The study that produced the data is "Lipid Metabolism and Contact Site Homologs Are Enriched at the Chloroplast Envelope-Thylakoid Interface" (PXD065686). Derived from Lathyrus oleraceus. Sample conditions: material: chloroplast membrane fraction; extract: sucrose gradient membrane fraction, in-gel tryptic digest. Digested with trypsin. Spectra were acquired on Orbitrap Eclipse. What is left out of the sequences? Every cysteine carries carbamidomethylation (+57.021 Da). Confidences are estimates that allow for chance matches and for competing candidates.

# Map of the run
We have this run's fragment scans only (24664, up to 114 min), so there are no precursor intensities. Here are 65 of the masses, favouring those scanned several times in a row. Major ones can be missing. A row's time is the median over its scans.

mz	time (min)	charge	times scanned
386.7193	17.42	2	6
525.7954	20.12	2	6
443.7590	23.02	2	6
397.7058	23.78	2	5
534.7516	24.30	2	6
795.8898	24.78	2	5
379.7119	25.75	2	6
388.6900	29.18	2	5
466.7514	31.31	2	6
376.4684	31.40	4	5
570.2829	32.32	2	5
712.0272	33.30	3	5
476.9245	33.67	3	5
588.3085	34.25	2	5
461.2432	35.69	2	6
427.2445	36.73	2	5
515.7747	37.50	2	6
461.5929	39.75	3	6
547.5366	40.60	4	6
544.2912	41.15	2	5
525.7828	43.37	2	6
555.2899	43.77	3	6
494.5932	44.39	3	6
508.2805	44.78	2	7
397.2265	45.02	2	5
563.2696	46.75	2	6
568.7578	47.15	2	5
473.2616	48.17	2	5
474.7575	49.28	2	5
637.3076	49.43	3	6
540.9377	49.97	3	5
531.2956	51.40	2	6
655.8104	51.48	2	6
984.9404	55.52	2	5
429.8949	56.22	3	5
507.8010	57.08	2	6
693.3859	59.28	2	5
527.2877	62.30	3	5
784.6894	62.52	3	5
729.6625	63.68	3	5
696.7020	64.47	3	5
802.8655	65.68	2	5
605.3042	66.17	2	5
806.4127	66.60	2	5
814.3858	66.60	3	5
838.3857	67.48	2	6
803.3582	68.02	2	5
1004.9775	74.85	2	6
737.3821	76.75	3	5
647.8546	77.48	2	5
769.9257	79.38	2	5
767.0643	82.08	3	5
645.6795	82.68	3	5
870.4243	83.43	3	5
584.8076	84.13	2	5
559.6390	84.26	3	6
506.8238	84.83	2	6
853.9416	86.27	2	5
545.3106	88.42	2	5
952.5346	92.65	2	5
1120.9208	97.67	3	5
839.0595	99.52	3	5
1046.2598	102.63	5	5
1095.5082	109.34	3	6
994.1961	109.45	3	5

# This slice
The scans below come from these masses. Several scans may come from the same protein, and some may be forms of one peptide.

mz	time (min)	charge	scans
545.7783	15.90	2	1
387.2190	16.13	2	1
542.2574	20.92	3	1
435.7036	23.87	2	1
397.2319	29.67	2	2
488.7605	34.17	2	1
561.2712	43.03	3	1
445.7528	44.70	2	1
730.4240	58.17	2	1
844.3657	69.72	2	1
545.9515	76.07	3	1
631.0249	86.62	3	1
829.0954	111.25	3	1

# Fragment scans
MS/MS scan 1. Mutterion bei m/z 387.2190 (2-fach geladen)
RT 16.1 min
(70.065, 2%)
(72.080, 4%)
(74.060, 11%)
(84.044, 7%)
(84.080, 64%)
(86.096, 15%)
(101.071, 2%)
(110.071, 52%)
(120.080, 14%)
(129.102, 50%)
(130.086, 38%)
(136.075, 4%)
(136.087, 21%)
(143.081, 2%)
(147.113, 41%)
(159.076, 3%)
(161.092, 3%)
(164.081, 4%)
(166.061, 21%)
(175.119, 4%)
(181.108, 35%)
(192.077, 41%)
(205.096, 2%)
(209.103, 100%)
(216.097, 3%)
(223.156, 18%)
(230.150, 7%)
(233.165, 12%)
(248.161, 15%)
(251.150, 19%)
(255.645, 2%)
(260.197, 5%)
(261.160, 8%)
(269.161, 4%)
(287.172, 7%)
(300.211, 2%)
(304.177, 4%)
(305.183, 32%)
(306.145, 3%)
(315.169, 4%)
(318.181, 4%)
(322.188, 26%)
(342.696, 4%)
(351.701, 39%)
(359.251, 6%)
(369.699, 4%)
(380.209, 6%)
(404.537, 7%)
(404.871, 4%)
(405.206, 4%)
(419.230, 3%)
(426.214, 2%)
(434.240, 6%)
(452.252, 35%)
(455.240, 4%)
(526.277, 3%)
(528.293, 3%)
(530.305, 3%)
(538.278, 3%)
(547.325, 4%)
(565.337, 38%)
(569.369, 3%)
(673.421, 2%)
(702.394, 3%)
Interpreted peaks: 74.06: Imm-T, 84.08: Imm-K-NH3, 86.10: Imm-L/I, 110.07: Imm-H, 120.08: Imm-F, 129.10: y1-H2O, 130.09: y1-NH3, 147.11: y1, 159.08: int(GT), 181.11: a2, 205.10: int(FG), 209.10: b2, 223.16: int(HL-CO), 230.15: y2-H2O, 233.17: int(LF-CO), 248.16: y2, 251.15: int(HL), 261.16: int(LF), 287.17: y3-H2O, 304.18: b3-H2O, 305.18: y3, 306.15: int(FGT), 318.18: int(LFG), 322.19: b3, 342.70: y6-H2O++, 351.70: y6++, 419.23: int(LFGT), 434.24: y4-H2O, 452.25: y4, 455.24: int(HLFG), 526.28: b5, 547.33: y5-H2O, 565.34: y5, 702.39: y6
Likeliest peptide: AHLFGTK
Confidence: 99%

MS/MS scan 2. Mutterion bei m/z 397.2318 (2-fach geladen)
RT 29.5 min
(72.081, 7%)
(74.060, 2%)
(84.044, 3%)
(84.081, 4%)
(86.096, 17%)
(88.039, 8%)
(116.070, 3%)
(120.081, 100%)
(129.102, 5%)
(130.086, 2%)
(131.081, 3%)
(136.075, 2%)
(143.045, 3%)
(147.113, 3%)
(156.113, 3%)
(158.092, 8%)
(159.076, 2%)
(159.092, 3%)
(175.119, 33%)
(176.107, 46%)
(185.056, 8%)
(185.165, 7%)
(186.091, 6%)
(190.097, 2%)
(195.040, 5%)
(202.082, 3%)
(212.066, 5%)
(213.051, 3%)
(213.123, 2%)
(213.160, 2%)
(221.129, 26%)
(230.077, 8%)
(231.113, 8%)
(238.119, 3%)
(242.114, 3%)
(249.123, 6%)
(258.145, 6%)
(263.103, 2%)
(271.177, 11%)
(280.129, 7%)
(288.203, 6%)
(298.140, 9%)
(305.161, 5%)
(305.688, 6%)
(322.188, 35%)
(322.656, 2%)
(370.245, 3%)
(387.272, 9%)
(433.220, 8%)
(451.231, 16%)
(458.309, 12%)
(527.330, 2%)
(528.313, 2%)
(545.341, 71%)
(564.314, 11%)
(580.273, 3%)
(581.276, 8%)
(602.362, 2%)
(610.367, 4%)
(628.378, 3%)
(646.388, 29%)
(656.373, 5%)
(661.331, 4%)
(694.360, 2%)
Interpreted peaks: 72.08: Imm-V, 74.06: Imm-T, 86.10: Imm-L/I, 120.08: Imm-F, 131.08: int(SA-CO), 158.09: y1-NH3, 159.08: int(SA), 175.12: y1, 185.17: int(VL-CO), 213.16: int(VL), 221.13: a2, 231.11: b2-H2O, 249.12: b2, 258.15: int(SAV), 271.18: y2-NH3, 288.20: y2, 370.25: y3-NH3, 387.27: y3, 458.31: y4, 527.33: y5-H2O, 528.31: y5-NH3, 545.34: y5, 628.38: y6-H2O, 646.39: y6
Likeliest peptide: FTSAVLR
Confidence: 99%

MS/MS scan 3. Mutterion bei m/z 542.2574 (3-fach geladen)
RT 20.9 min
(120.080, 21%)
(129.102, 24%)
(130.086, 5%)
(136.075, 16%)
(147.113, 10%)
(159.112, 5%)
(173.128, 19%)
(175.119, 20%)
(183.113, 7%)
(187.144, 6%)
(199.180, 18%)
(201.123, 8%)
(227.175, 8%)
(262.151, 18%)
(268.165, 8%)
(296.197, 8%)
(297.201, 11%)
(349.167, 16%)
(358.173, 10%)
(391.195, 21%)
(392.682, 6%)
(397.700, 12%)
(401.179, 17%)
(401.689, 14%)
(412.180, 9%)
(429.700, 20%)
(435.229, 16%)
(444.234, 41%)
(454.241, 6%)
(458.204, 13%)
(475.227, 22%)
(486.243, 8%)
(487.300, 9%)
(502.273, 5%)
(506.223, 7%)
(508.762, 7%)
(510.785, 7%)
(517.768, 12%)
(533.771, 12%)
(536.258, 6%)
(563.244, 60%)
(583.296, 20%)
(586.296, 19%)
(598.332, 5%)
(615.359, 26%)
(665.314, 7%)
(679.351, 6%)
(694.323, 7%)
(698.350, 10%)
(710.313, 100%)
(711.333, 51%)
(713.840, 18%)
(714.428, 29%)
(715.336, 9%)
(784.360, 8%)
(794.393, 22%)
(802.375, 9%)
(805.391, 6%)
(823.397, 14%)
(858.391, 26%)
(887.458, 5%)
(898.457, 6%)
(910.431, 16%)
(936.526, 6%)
Interpreted peaks: 120.08: Imm-F, 173.13: int(SI-CO), 175.12: y1, 183.11: int(SI-H2O), 201.12: int(SI), 262.15: y2, 349.17: b6-H2O++, 358.17: b6++, 391.20: y3, 392.68: b7-H2O++, 401.18: b3, 401.69: b7++, 458.20: b4, 506.22: y4, 536.26: precursor-H2O+++, 563.24: y5, 586.30: b5, 710.31: y6, 715.34: b6, 784.36: b7-H2O, 802.38: b7, 805.39: y7-H2O, 823.40: y7, 910.43: y8
Likeliest peptide: REDGKESIFGDESR
Confidence: 99%

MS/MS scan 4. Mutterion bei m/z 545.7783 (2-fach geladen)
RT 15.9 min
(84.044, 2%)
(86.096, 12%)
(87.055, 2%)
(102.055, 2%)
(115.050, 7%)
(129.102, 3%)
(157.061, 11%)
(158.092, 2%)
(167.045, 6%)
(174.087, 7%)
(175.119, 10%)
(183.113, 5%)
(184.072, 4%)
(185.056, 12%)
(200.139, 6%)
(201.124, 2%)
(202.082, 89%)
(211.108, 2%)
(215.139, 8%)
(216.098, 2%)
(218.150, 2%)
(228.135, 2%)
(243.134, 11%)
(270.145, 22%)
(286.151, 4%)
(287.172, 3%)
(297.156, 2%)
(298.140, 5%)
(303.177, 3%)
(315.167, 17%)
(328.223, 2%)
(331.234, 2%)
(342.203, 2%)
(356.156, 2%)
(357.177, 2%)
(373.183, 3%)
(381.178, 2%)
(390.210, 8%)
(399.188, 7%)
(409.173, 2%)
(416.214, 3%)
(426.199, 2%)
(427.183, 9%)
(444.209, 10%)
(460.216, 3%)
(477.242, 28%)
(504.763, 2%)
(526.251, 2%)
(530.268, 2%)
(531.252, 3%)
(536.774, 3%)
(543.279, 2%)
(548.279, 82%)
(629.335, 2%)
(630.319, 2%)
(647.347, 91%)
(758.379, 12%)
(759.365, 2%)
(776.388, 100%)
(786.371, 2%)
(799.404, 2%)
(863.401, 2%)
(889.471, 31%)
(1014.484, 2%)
Interpreted peaks: 84.04: Imm-E-H2O, 86.10: Imm-L/I, 87.06: Imm-N, 102.06: Imm-E, 158.09: y1-NH3, 174.09: a2, 175.12: y1, 184.07: b2-H2O, 185.06: b2-NH3, 200.14: int(NI-CO), 202.08: b2, 215.14: int(IE-CO), 216.10: int(SQ), 228.14: int(NI), 243.13: int(IE), 286.15: y2-NH3, 287.17: a3, 297.16: b3-H2O, 298.14: b3-NH3, 303.18: y2, 315.17: b3, 342.20: int(IEV), 357.18: int(NIE), 373.18: y3-NH3, 390.21: y3, 416.21: a4, 426.20: b4-H2O, 427.18: b4-NH3, 444.21: b4, 460.22: y4-NH3, 477.24: y4, 526.25: b5-NH3, 530.27: y5-H2O, 531.25: y5-NH3, 536.77: precursor-H2O++, 543.28: b5, 548.28: y5, 629.34: y6-H2O, 630.32: y6-NH3, 647.35: y6, 758.38: y7-H2O, 759.37: y7-NH3, 776.39: y7, 889.47: y8
Likeliest peptide: SNIEVASSQR
Confidence: 99%

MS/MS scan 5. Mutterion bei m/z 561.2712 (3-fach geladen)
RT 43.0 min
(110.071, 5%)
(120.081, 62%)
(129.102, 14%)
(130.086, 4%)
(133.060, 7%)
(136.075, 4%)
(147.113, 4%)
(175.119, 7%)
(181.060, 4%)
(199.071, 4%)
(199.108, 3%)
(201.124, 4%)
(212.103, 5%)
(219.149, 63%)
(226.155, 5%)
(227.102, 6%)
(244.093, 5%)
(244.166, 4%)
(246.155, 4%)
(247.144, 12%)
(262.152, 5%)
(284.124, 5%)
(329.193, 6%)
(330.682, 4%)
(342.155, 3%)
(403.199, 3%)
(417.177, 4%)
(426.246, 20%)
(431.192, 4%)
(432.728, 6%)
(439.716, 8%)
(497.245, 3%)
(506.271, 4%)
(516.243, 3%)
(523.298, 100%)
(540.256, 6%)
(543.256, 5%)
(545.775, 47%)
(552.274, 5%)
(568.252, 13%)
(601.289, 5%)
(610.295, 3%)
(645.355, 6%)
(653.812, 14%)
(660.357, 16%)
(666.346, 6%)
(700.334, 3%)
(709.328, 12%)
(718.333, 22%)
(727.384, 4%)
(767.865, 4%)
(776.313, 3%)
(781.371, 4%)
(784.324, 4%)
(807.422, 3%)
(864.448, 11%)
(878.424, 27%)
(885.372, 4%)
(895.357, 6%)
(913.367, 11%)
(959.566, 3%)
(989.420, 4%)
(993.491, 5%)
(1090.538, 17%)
Interpreted peaks: 110.07: Imm-H, 120.08: Imm-F, 175.12: y1, 199.11: int(EP-CO), 219.15: a2, 227.10: int(EP), 247.14: b2, 262.15: y5++, 284.12: int(PEG), 329.19: y3, 330.68: y6++, 342.16: int(GFH), 426.25: y4, 431.19: int(PEGF), 432.73: y8++, 497.25: y9++, 506.27: y5-NH3, 523.30: y5, 545.78: y10++, 568.25: int(PEGFH), 601.29: y11-H2O++, 610.30: y11++, 653.81: y12++, 660.36: y6, 709.33: y13-H2O++, 718.33: y13++, 767.87: y14++, 807.42: y7, 864.45: y8, 993.49: y9, 1090.54: y10
Likeliest peptide: FVESEPEGFHPPPGR
Confidence: 99%

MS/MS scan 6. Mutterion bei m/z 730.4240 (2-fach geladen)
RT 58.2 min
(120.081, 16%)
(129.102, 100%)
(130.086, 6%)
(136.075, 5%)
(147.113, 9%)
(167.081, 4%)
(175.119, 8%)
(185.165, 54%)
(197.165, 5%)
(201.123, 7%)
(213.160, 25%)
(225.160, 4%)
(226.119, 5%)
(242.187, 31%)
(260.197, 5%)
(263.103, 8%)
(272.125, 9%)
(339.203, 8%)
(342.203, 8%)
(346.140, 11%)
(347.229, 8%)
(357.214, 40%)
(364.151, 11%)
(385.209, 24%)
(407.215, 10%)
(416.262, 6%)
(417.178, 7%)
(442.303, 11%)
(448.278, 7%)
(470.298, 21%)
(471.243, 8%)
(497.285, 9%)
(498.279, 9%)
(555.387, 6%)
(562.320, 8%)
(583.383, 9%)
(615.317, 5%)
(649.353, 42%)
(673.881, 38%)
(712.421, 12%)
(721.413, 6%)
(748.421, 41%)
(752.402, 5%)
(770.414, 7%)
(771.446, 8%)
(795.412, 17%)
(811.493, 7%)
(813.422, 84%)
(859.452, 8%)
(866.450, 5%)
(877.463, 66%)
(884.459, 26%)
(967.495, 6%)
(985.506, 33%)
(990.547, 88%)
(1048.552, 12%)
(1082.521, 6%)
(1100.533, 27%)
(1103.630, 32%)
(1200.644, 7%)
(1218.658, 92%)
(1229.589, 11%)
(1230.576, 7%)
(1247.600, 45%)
Interpreted peaks: 129.10: y1-H2O, 130.09: y1-NH3, 147.11: y1, 201.12: int(SL), 225.16: b2-NH3, 242.19: b2, 260.20: y2, 339.20: b3-H2O, 342.20: int(DIL), 347.23: y3, 357.21: b3, 442.30: a4, 448.28: y4, 470.30: b4, 471.24: int(DILE), 498.28: b9-NH3++, 555.39: a5, 562.32: y5, 583.38: b5, 649.35: y6, 673.88: y12++, 712.42: b6, 721.41: precursor-H2O++, 748.42: y7, 811.49: b7, 859.45: y8-H2O, 877.46: y8, 990.55: y9, 1103.63: y10, 1200.64: b11, 1218.66: y11
Likeliest peptide: LKDILEVSNTSLK
Confidence: 99%

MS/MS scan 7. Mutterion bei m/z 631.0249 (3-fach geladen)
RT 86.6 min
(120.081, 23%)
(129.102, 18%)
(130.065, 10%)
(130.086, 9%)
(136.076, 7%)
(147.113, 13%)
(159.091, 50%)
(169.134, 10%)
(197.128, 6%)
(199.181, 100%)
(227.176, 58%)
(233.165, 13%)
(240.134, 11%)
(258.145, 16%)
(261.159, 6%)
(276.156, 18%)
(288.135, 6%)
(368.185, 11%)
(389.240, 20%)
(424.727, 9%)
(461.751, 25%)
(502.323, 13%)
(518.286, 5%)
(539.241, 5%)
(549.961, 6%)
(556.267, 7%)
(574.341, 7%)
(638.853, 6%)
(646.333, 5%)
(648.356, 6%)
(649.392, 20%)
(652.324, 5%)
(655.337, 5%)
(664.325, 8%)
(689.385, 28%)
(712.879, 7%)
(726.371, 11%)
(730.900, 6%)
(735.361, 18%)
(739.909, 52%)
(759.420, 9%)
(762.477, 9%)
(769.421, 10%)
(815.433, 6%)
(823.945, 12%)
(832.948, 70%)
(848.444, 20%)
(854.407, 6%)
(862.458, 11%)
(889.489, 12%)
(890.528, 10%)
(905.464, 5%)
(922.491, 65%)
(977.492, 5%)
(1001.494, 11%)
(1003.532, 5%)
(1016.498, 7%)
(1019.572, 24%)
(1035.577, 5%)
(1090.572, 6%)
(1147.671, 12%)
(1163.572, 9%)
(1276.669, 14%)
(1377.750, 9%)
Interpreted peaks: 120.08: Imm-F, 129.10: y1-H2O, 130.09: y1-NH3, 147.11: y1, 159.09: Imm-W, 199.18: a2, 227.18: b2, 233.17: int(LF-CO), 258.15: y2-H2O, 261.16: int(LF), 276.16: y2, 288.14: int(WT), 389.24: y3, 502.32: y4, 574.34: y9++, 649.39: y5, 689.39: y11++, 730.90: y12-H2O++, 739.91: y12++, 762.48: y6, 823.95: y13-H2O++, 832.95: y13++, 889.49: y14++, 890.53: y7, 1019.57: y8, 1147.67: y9
Likeliest peptide: LLWTTEKEQLFIIEK
Confidence: 99%

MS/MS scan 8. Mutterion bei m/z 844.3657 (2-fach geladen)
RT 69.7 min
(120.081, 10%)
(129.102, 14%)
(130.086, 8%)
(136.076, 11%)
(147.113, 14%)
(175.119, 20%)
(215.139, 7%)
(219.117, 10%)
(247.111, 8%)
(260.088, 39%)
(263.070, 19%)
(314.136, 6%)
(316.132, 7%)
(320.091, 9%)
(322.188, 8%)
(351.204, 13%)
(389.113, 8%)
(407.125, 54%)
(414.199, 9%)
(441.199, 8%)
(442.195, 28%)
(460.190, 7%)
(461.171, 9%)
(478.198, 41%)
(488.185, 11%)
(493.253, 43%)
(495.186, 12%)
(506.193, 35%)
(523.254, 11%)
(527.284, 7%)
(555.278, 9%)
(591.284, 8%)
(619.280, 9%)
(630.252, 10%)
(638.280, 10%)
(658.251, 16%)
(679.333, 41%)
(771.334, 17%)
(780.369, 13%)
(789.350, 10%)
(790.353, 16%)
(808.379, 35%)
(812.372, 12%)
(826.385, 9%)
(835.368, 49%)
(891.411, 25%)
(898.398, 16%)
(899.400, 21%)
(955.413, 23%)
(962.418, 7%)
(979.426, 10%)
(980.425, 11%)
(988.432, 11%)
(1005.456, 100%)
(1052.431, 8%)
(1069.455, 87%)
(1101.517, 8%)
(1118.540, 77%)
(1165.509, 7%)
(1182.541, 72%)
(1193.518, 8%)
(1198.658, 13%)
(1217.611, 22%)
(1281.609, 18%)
Interpreted peaks: 120.08: Imm-F, 175.12: y1, 219.12: int(M(ox)V-CO), 247.11: int(M(ox)V), 260.09: b3, 263.07: int(DM(ox)), 316.13: int(EW), 320.09: int(GDM(ox)), 322.19: y2, 389.11: b4-H2O, 407.13: b4, 442.20: b5-CH4SO, 478.20: a5, 488.19: b5-H2O, 493.25: y4, 506.19: b5, 555.28: b6-CH4SO, 591.28: a6, 619.28: b6, 679.33: y5, 808.38: y6, 812.37: precursor-CH4SO++, 835.37: precursor-H2O++, 891.41: y7-CH4SO, 955.41: y7, 1005.46: y8-CH4SO, 1052.43: y8-NH3, 1069.46: y8, 1118.54: y9-CH4SO, 1165.51: y9-NH3, 1182.54: y9, 1217.61: y10-CH4SO, 1281.61: y10
Likeliest peptide: SGDM(ox)VINM(ox)EWGNFR
Confidence: 99%

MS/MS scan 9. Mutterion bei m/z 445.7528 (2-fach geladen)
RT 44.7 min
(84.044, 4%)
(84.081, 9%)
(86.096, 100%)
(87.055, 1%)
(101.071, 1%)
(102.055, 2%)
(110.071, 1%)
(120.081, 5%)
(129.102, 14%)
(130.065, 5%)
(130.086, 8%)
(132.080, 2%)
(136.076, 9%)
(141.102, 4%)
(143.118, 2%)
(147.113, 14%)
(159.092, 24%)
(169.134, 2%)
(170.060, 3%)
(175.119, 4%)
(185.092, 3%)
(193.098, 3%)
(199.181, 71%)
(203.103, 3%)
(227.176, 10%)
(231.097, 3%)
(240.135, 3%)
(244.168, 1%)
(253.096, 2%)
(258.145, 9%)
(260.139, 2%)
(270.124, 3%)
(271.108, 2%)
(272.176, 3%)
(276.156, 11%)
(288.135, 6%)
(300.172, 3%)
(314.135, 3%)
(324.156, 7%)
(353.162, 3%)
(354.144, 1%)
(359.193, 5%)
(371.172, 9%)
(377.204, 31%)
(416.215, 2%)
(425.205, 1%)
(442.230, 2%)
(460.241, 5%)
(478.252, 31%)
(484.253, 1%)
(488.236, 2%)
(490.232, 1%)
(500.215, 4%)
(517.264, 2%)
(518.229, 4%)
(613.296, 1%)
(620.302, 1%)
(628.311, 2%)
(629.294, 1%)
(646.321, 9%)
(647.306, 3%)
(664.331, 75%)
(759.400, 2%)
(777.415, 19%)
Against scan 7, this peptide measures about 1000.56 Da lighter. Shared peaks include that scan's b2, y1 and y2.
Interpreted peaks: 84.04: Imm-E-H2O, 84.08: Imm-K-NH3, 86.10: Imm-L/I, 102.06: Imm-E, 129.10: y1-H2O, 130.09: y1-NH3, 147.11: y1, 159.09: Imm-W, 185.09: int(TT-H2O), 199.18: a2, 203.10: int(TT), 227.18: b2, 231.10: int(TE), 258.15: y2-H2O, 260.14: int(WT-CO), 270.12: int(WT-H2O), 272.18: int(LW-CO), 276.16: y2, 288.14: int(WT), 300.17: int(LW), 324.16: y5-NH3++, 359.19: y3-H2O, 377.20: y3, 460.24: y4-H2O, 478.25: y4, 518.23: int(WTTE), 646.32: y5-H2O, 647.31: y5-NH3, 664.33: y5, 759.40: y6-H2O, 777.42: y6
Likeliest peptide: LLWTTEK
Confidence: 99%

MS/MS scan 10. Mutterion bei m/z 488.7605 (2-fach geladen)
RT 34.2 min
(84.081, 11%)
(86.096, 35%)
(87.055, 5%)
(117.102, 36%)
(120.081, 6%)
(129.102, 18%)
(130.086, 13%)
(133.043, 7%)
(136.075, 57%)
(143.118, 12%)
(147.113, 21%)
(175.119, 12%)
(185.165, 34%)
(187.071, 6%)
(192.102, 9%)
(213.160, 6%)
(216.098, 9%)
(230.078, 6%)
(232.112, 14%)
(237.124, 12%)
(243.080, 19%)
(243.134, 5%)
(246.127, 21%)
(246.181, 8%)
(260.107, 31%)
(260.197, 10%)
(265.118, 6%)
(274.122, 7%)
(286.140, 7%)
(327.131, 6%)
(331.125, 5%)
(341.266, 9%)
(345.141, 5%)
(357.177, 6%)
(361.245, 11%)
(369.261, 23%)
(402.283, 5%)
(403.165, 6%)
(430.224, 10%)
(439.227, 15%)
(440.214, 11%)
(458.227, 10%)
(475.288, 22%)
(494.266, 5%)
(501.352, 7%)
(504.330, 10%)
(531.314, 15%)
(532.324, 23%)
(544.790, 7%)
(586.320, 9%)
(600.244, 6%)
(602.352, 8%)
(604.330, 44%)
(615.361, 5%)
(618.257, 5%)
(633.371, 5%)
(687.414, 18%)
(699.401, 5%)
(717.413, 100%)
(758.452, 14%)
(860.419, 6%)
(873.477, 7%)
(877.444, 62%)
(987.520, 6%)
Interpreted peaks: 84.08: Imm-K-NH3, 86.10: Imm-L/I, 87.06: Imm-N, 129.10: y1-H2O, 130.09: y1-NH3, 133.04: Imm-C(cam), 147.11: y1, 216.10: int(NT), 232.11: a2, 243.13: int(LE), 246.13: int(CL-CO), 260.11: b2, 260.20: y2, 274.12: int(CL), 327.13: int(ENT-H2O), 345.14: int(ENT), 357.18: int(LEN), 361.25: y3, 403.17: int(CLE), 430.22: y7-H2O++, 439.23: y7++, 458.23: int(LENT), 475.29: y4, 586.32: y5-H2O, 604.33: y5, 699.40: y6-H2O, 717.41: y6, 860.42: y7-NH3, 877.44: y7
Likeliest peptide: VCLENTLK
Confidence: 99%
Further peaks fit a co-eluting peptide: RLVYTNDAGEVVK/3 at m/z 488.60, with 246.18: y2, 369.26: b3, 531.31: y5, 532.32: b4, 602.35: y6, 633.37: b5

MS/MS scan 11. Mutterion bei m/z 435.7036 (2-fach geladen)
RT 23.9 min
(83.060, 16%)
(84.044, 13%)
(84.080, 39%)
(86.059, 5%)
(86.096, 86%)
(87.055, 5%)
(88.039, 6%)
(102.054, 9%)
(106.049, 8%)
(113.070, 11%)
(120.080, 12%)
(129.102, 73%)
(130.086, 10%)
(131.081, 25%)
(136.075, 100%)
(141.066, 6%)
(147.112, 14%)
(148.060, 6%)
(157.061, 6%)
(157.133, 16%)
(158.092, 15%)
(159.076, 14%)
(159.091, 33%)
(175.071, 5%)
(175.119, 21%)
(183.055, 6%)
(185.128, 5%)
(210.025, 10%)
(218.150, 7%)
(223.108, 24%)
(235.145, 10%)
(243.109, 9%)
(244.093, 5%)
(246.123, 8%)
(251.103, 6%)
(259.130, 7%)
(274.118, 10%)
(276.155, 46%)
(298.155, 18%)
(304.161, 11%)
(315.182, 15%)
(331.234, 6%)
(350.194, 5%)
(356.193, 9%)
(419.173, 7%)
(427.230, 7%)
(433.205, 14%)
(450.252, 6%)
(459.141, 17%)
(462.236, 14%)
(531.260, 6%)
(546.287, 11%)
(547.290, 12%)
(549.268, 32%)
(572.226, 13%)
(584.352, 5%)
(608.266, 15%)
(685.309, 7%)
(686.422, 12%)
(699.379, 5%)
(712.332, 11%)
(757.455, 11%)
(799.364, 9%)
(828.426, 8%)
Interpreted peaks: 84.04: Imm-E-H2O, 84.08: Imm-K-NH3, 102.05: Imm-E, 131.08: a2, 136.08: Imm-Y, 141.07: b2-H2O, 148.06: y1, 159.08: b2, 159.09: Imm-W, 259.13: y2-NH3, 276.16: y2, 462.24: y3, 531.26: y4-H2O, 549.27: y4, 712.33: y5, 799.36: y6
Likeliest peptide: ASYSWKE
Confidence: 99%
Further peaks fit a co-eluting peptide: LANQIIAK/2 at m/z 435.77, with 147.11: y1, 185.13: b2, 218.15: y2, 331.23: y3, 427.23: b4, 686.42: y6, 757.46: y7

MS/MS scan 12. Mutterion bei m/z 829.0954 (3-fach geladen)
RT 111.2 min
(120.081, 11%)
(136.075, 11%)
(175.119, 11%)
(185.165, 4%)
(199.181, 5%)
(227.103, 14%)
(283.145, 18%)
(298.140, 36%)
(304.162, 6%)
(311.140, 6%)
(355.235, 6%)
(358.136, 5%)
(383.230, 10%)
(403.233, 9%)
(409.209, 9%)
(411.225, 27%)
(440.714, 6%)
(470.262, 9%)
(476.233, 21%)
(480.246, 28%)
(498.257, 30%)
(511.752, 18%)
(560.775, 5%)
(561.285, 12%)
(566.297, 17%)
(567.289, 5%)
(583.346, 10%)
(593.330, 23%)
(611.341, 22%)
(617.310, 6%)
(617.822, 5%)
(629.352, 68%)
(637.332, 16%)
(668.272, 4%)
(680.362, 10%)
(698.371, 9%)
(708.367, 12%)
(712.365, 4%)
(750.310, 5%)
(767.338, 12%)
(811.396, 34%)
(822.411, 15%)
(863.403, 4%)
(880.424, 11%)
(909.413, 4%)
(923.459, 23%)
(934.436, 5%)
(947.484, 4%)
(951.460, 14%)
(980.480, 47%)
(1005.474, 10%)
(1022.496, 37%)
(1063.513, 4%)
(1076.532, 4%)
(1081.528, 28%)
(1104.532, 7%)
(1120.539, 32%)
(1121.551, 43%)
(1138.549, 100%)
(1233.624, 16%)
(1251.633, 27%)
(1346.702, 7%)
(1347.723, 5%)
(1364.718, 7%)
Interpreted peaks: 120.08: Imm-F, 136.08: Imm-Y, 175.12: y1, 283.15: a2, 304.16: y2, 311.14: b2, 355.24: int(VIAA), 358.14: int(NQD), 403.23: y3, 560.78: y11-H2O++, 566.30: y4, 617.31: y12-H2O++, 637.33: y5, 668.27: b5, 708.37: y6, 750.31: b6-NH3, 767.34: b6, 822.41: y7, 863.40: b7-NH3, 880.42: b7, 923.46: y8, 934.44: b8-NH3, 951.46: b8, 980.48: y9, 1005.47: b9-NH3, 1022.50: b9, 1063.51: y10-H2O, 1081.53: y10, 1104.53: b10-NH3, 1120.54: y11-H2O, 1121.55: b10, 1138.55: y11, 1233.62: y12-H2O, 1251.63: y12, 1346.70: y13-H2O, 1347.72: b12, 1364.72: y13
Likeliest peptide: FYNQDVIAAVILGTGTNAAYVER
Confidence: 99%

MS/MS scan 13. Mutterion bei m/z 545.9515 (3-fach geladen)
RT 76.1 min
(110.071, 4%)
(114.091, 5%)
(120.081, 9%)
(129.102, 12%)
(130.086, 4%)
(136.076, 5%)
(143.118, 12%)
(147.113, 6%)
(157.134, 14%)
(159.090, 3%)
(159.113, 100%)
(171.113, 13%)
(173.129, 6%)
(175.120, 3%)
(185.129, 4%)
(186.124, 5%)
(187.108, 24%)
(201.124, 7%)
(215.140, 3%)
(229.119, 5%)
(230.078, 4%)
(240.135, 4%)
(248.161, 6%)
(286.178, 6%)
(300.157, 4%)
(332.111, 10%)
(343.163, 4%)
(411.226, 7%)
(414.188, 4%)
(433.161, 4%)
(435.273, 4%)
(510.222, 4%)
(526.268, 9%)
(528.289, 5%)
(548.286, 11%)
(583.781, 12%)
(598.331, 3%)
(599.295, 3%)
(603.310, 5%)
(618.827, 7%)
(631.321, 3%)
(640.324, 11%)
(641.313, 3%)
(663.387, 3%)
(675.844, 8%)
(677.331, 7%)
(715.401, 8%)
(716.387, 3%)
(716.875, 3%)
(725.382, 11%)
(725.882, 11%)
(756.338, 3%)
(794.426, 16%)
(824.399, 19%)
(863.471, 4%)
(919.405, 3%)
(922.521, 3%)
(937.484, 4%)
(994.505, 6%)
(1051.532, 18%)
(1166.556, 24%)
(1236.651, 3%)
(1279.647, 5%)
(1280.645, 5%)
Interpreted peaks: 110.07: Imm-H, 120.08: Imm-F, 129.10: y1-H2O, 130.09: y1-NH3, 136.08: Imm-Y, 143.12: int(VA-CO), 147.11: y1, 157.13: int(AL-CO), 159.11: a2, 171.11: int(VA), 185.13: int(AL), 187.11: b2, 201.12: int(LD-CO), 229.12: int(LD), 230.08: int(DGG), 248.16: y2, 286.18: b3, 300.16: int(ALD), 343.16: int(LDGG), 411.23: y3, 526.27: y9++, 548.29: y4, 583.78: y10++, 631.32: y11-H2O++, 640.32: y11++, 675.84: y12++, 677.33: y5, 725.38: y13++, 725.88: y13++ isotope, 824.40: y6, 937.48: y7, 994.51: y8, 1051.53: y9, 1166.56: y10, 1279.65: y11, 1280.65: y11 isotope
Likeliest peptide: SVVALDGGLFEHYTK
Confidence: 99%

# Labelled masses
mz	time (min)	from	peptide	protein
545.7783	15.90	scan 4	SNIEVASSQR	Plastid-lipid-associated protein 11 (A0A9D4Y424)
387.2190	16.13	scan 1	AHLFGTK	Plastid-lipid-associated protein 11 (A0A9D4Y424)
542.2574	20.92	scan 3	REDGKESIFGDESR	TLDc domain-containing protein (A0A9D4XAV8)
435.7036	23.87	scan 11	ASYSWKE	Plastid-lipid-associated protein 11 (A0A9D4Y424)
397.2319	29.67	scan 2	FTSAVLR	Plastid-lipid-associated protein 11 (A0A9D4Y424)
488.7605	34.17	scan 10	VCLENTLK	Phosphotransferase (A0A9D4VGX1)
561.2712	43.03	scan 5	FVESEPEGFHPPPGR	Phosphotransferase (A0A9D4VGX1)
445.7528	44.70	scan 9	LLWTTEK	Plastid-lipid-associated protein 11 (A0A9D4Y424)
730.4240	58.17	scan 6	LKDILEVSNTSLK	Phosphotransferase (A0A9D4VGX1)
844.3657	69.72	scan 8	SGDM(ox)VINM(ox)EWGNFR	Phosphotransferase (A0A9D4VGX1)
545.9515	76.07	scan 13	SVVALDGGLFEHYTK	Phosphotransferase (A0A9D4VGX1)
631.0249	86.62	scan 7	LLWTTEKEQLFIIEK	Plastid-lipid-associated protein 11 (A0A9D4Y424)
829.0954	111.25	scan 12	FYNQDVIAAVILGTGTNAAYVER	Phosphotransferase (A0A9D4VGX1)

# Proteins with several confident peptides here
- Scans 1, 2, 4, 7, 9 and 11: 6 peptides of Plastid-lipid-associated protein 11 (KIW84_034906, A0A9D4Y424). These scans cover residues 100-121, 152-161, 166-172 and 213-219 of its 219 residues.
- Scans 5, 6, 8, 10, 12 and 13: 6 peptides of Phosphotransferase (KIW84_070475, A0A9D4VGX1). These scans cover residues 154-168, 240-262, 276-289, 378-390, 434-448 and 451-458 of its 498 residues.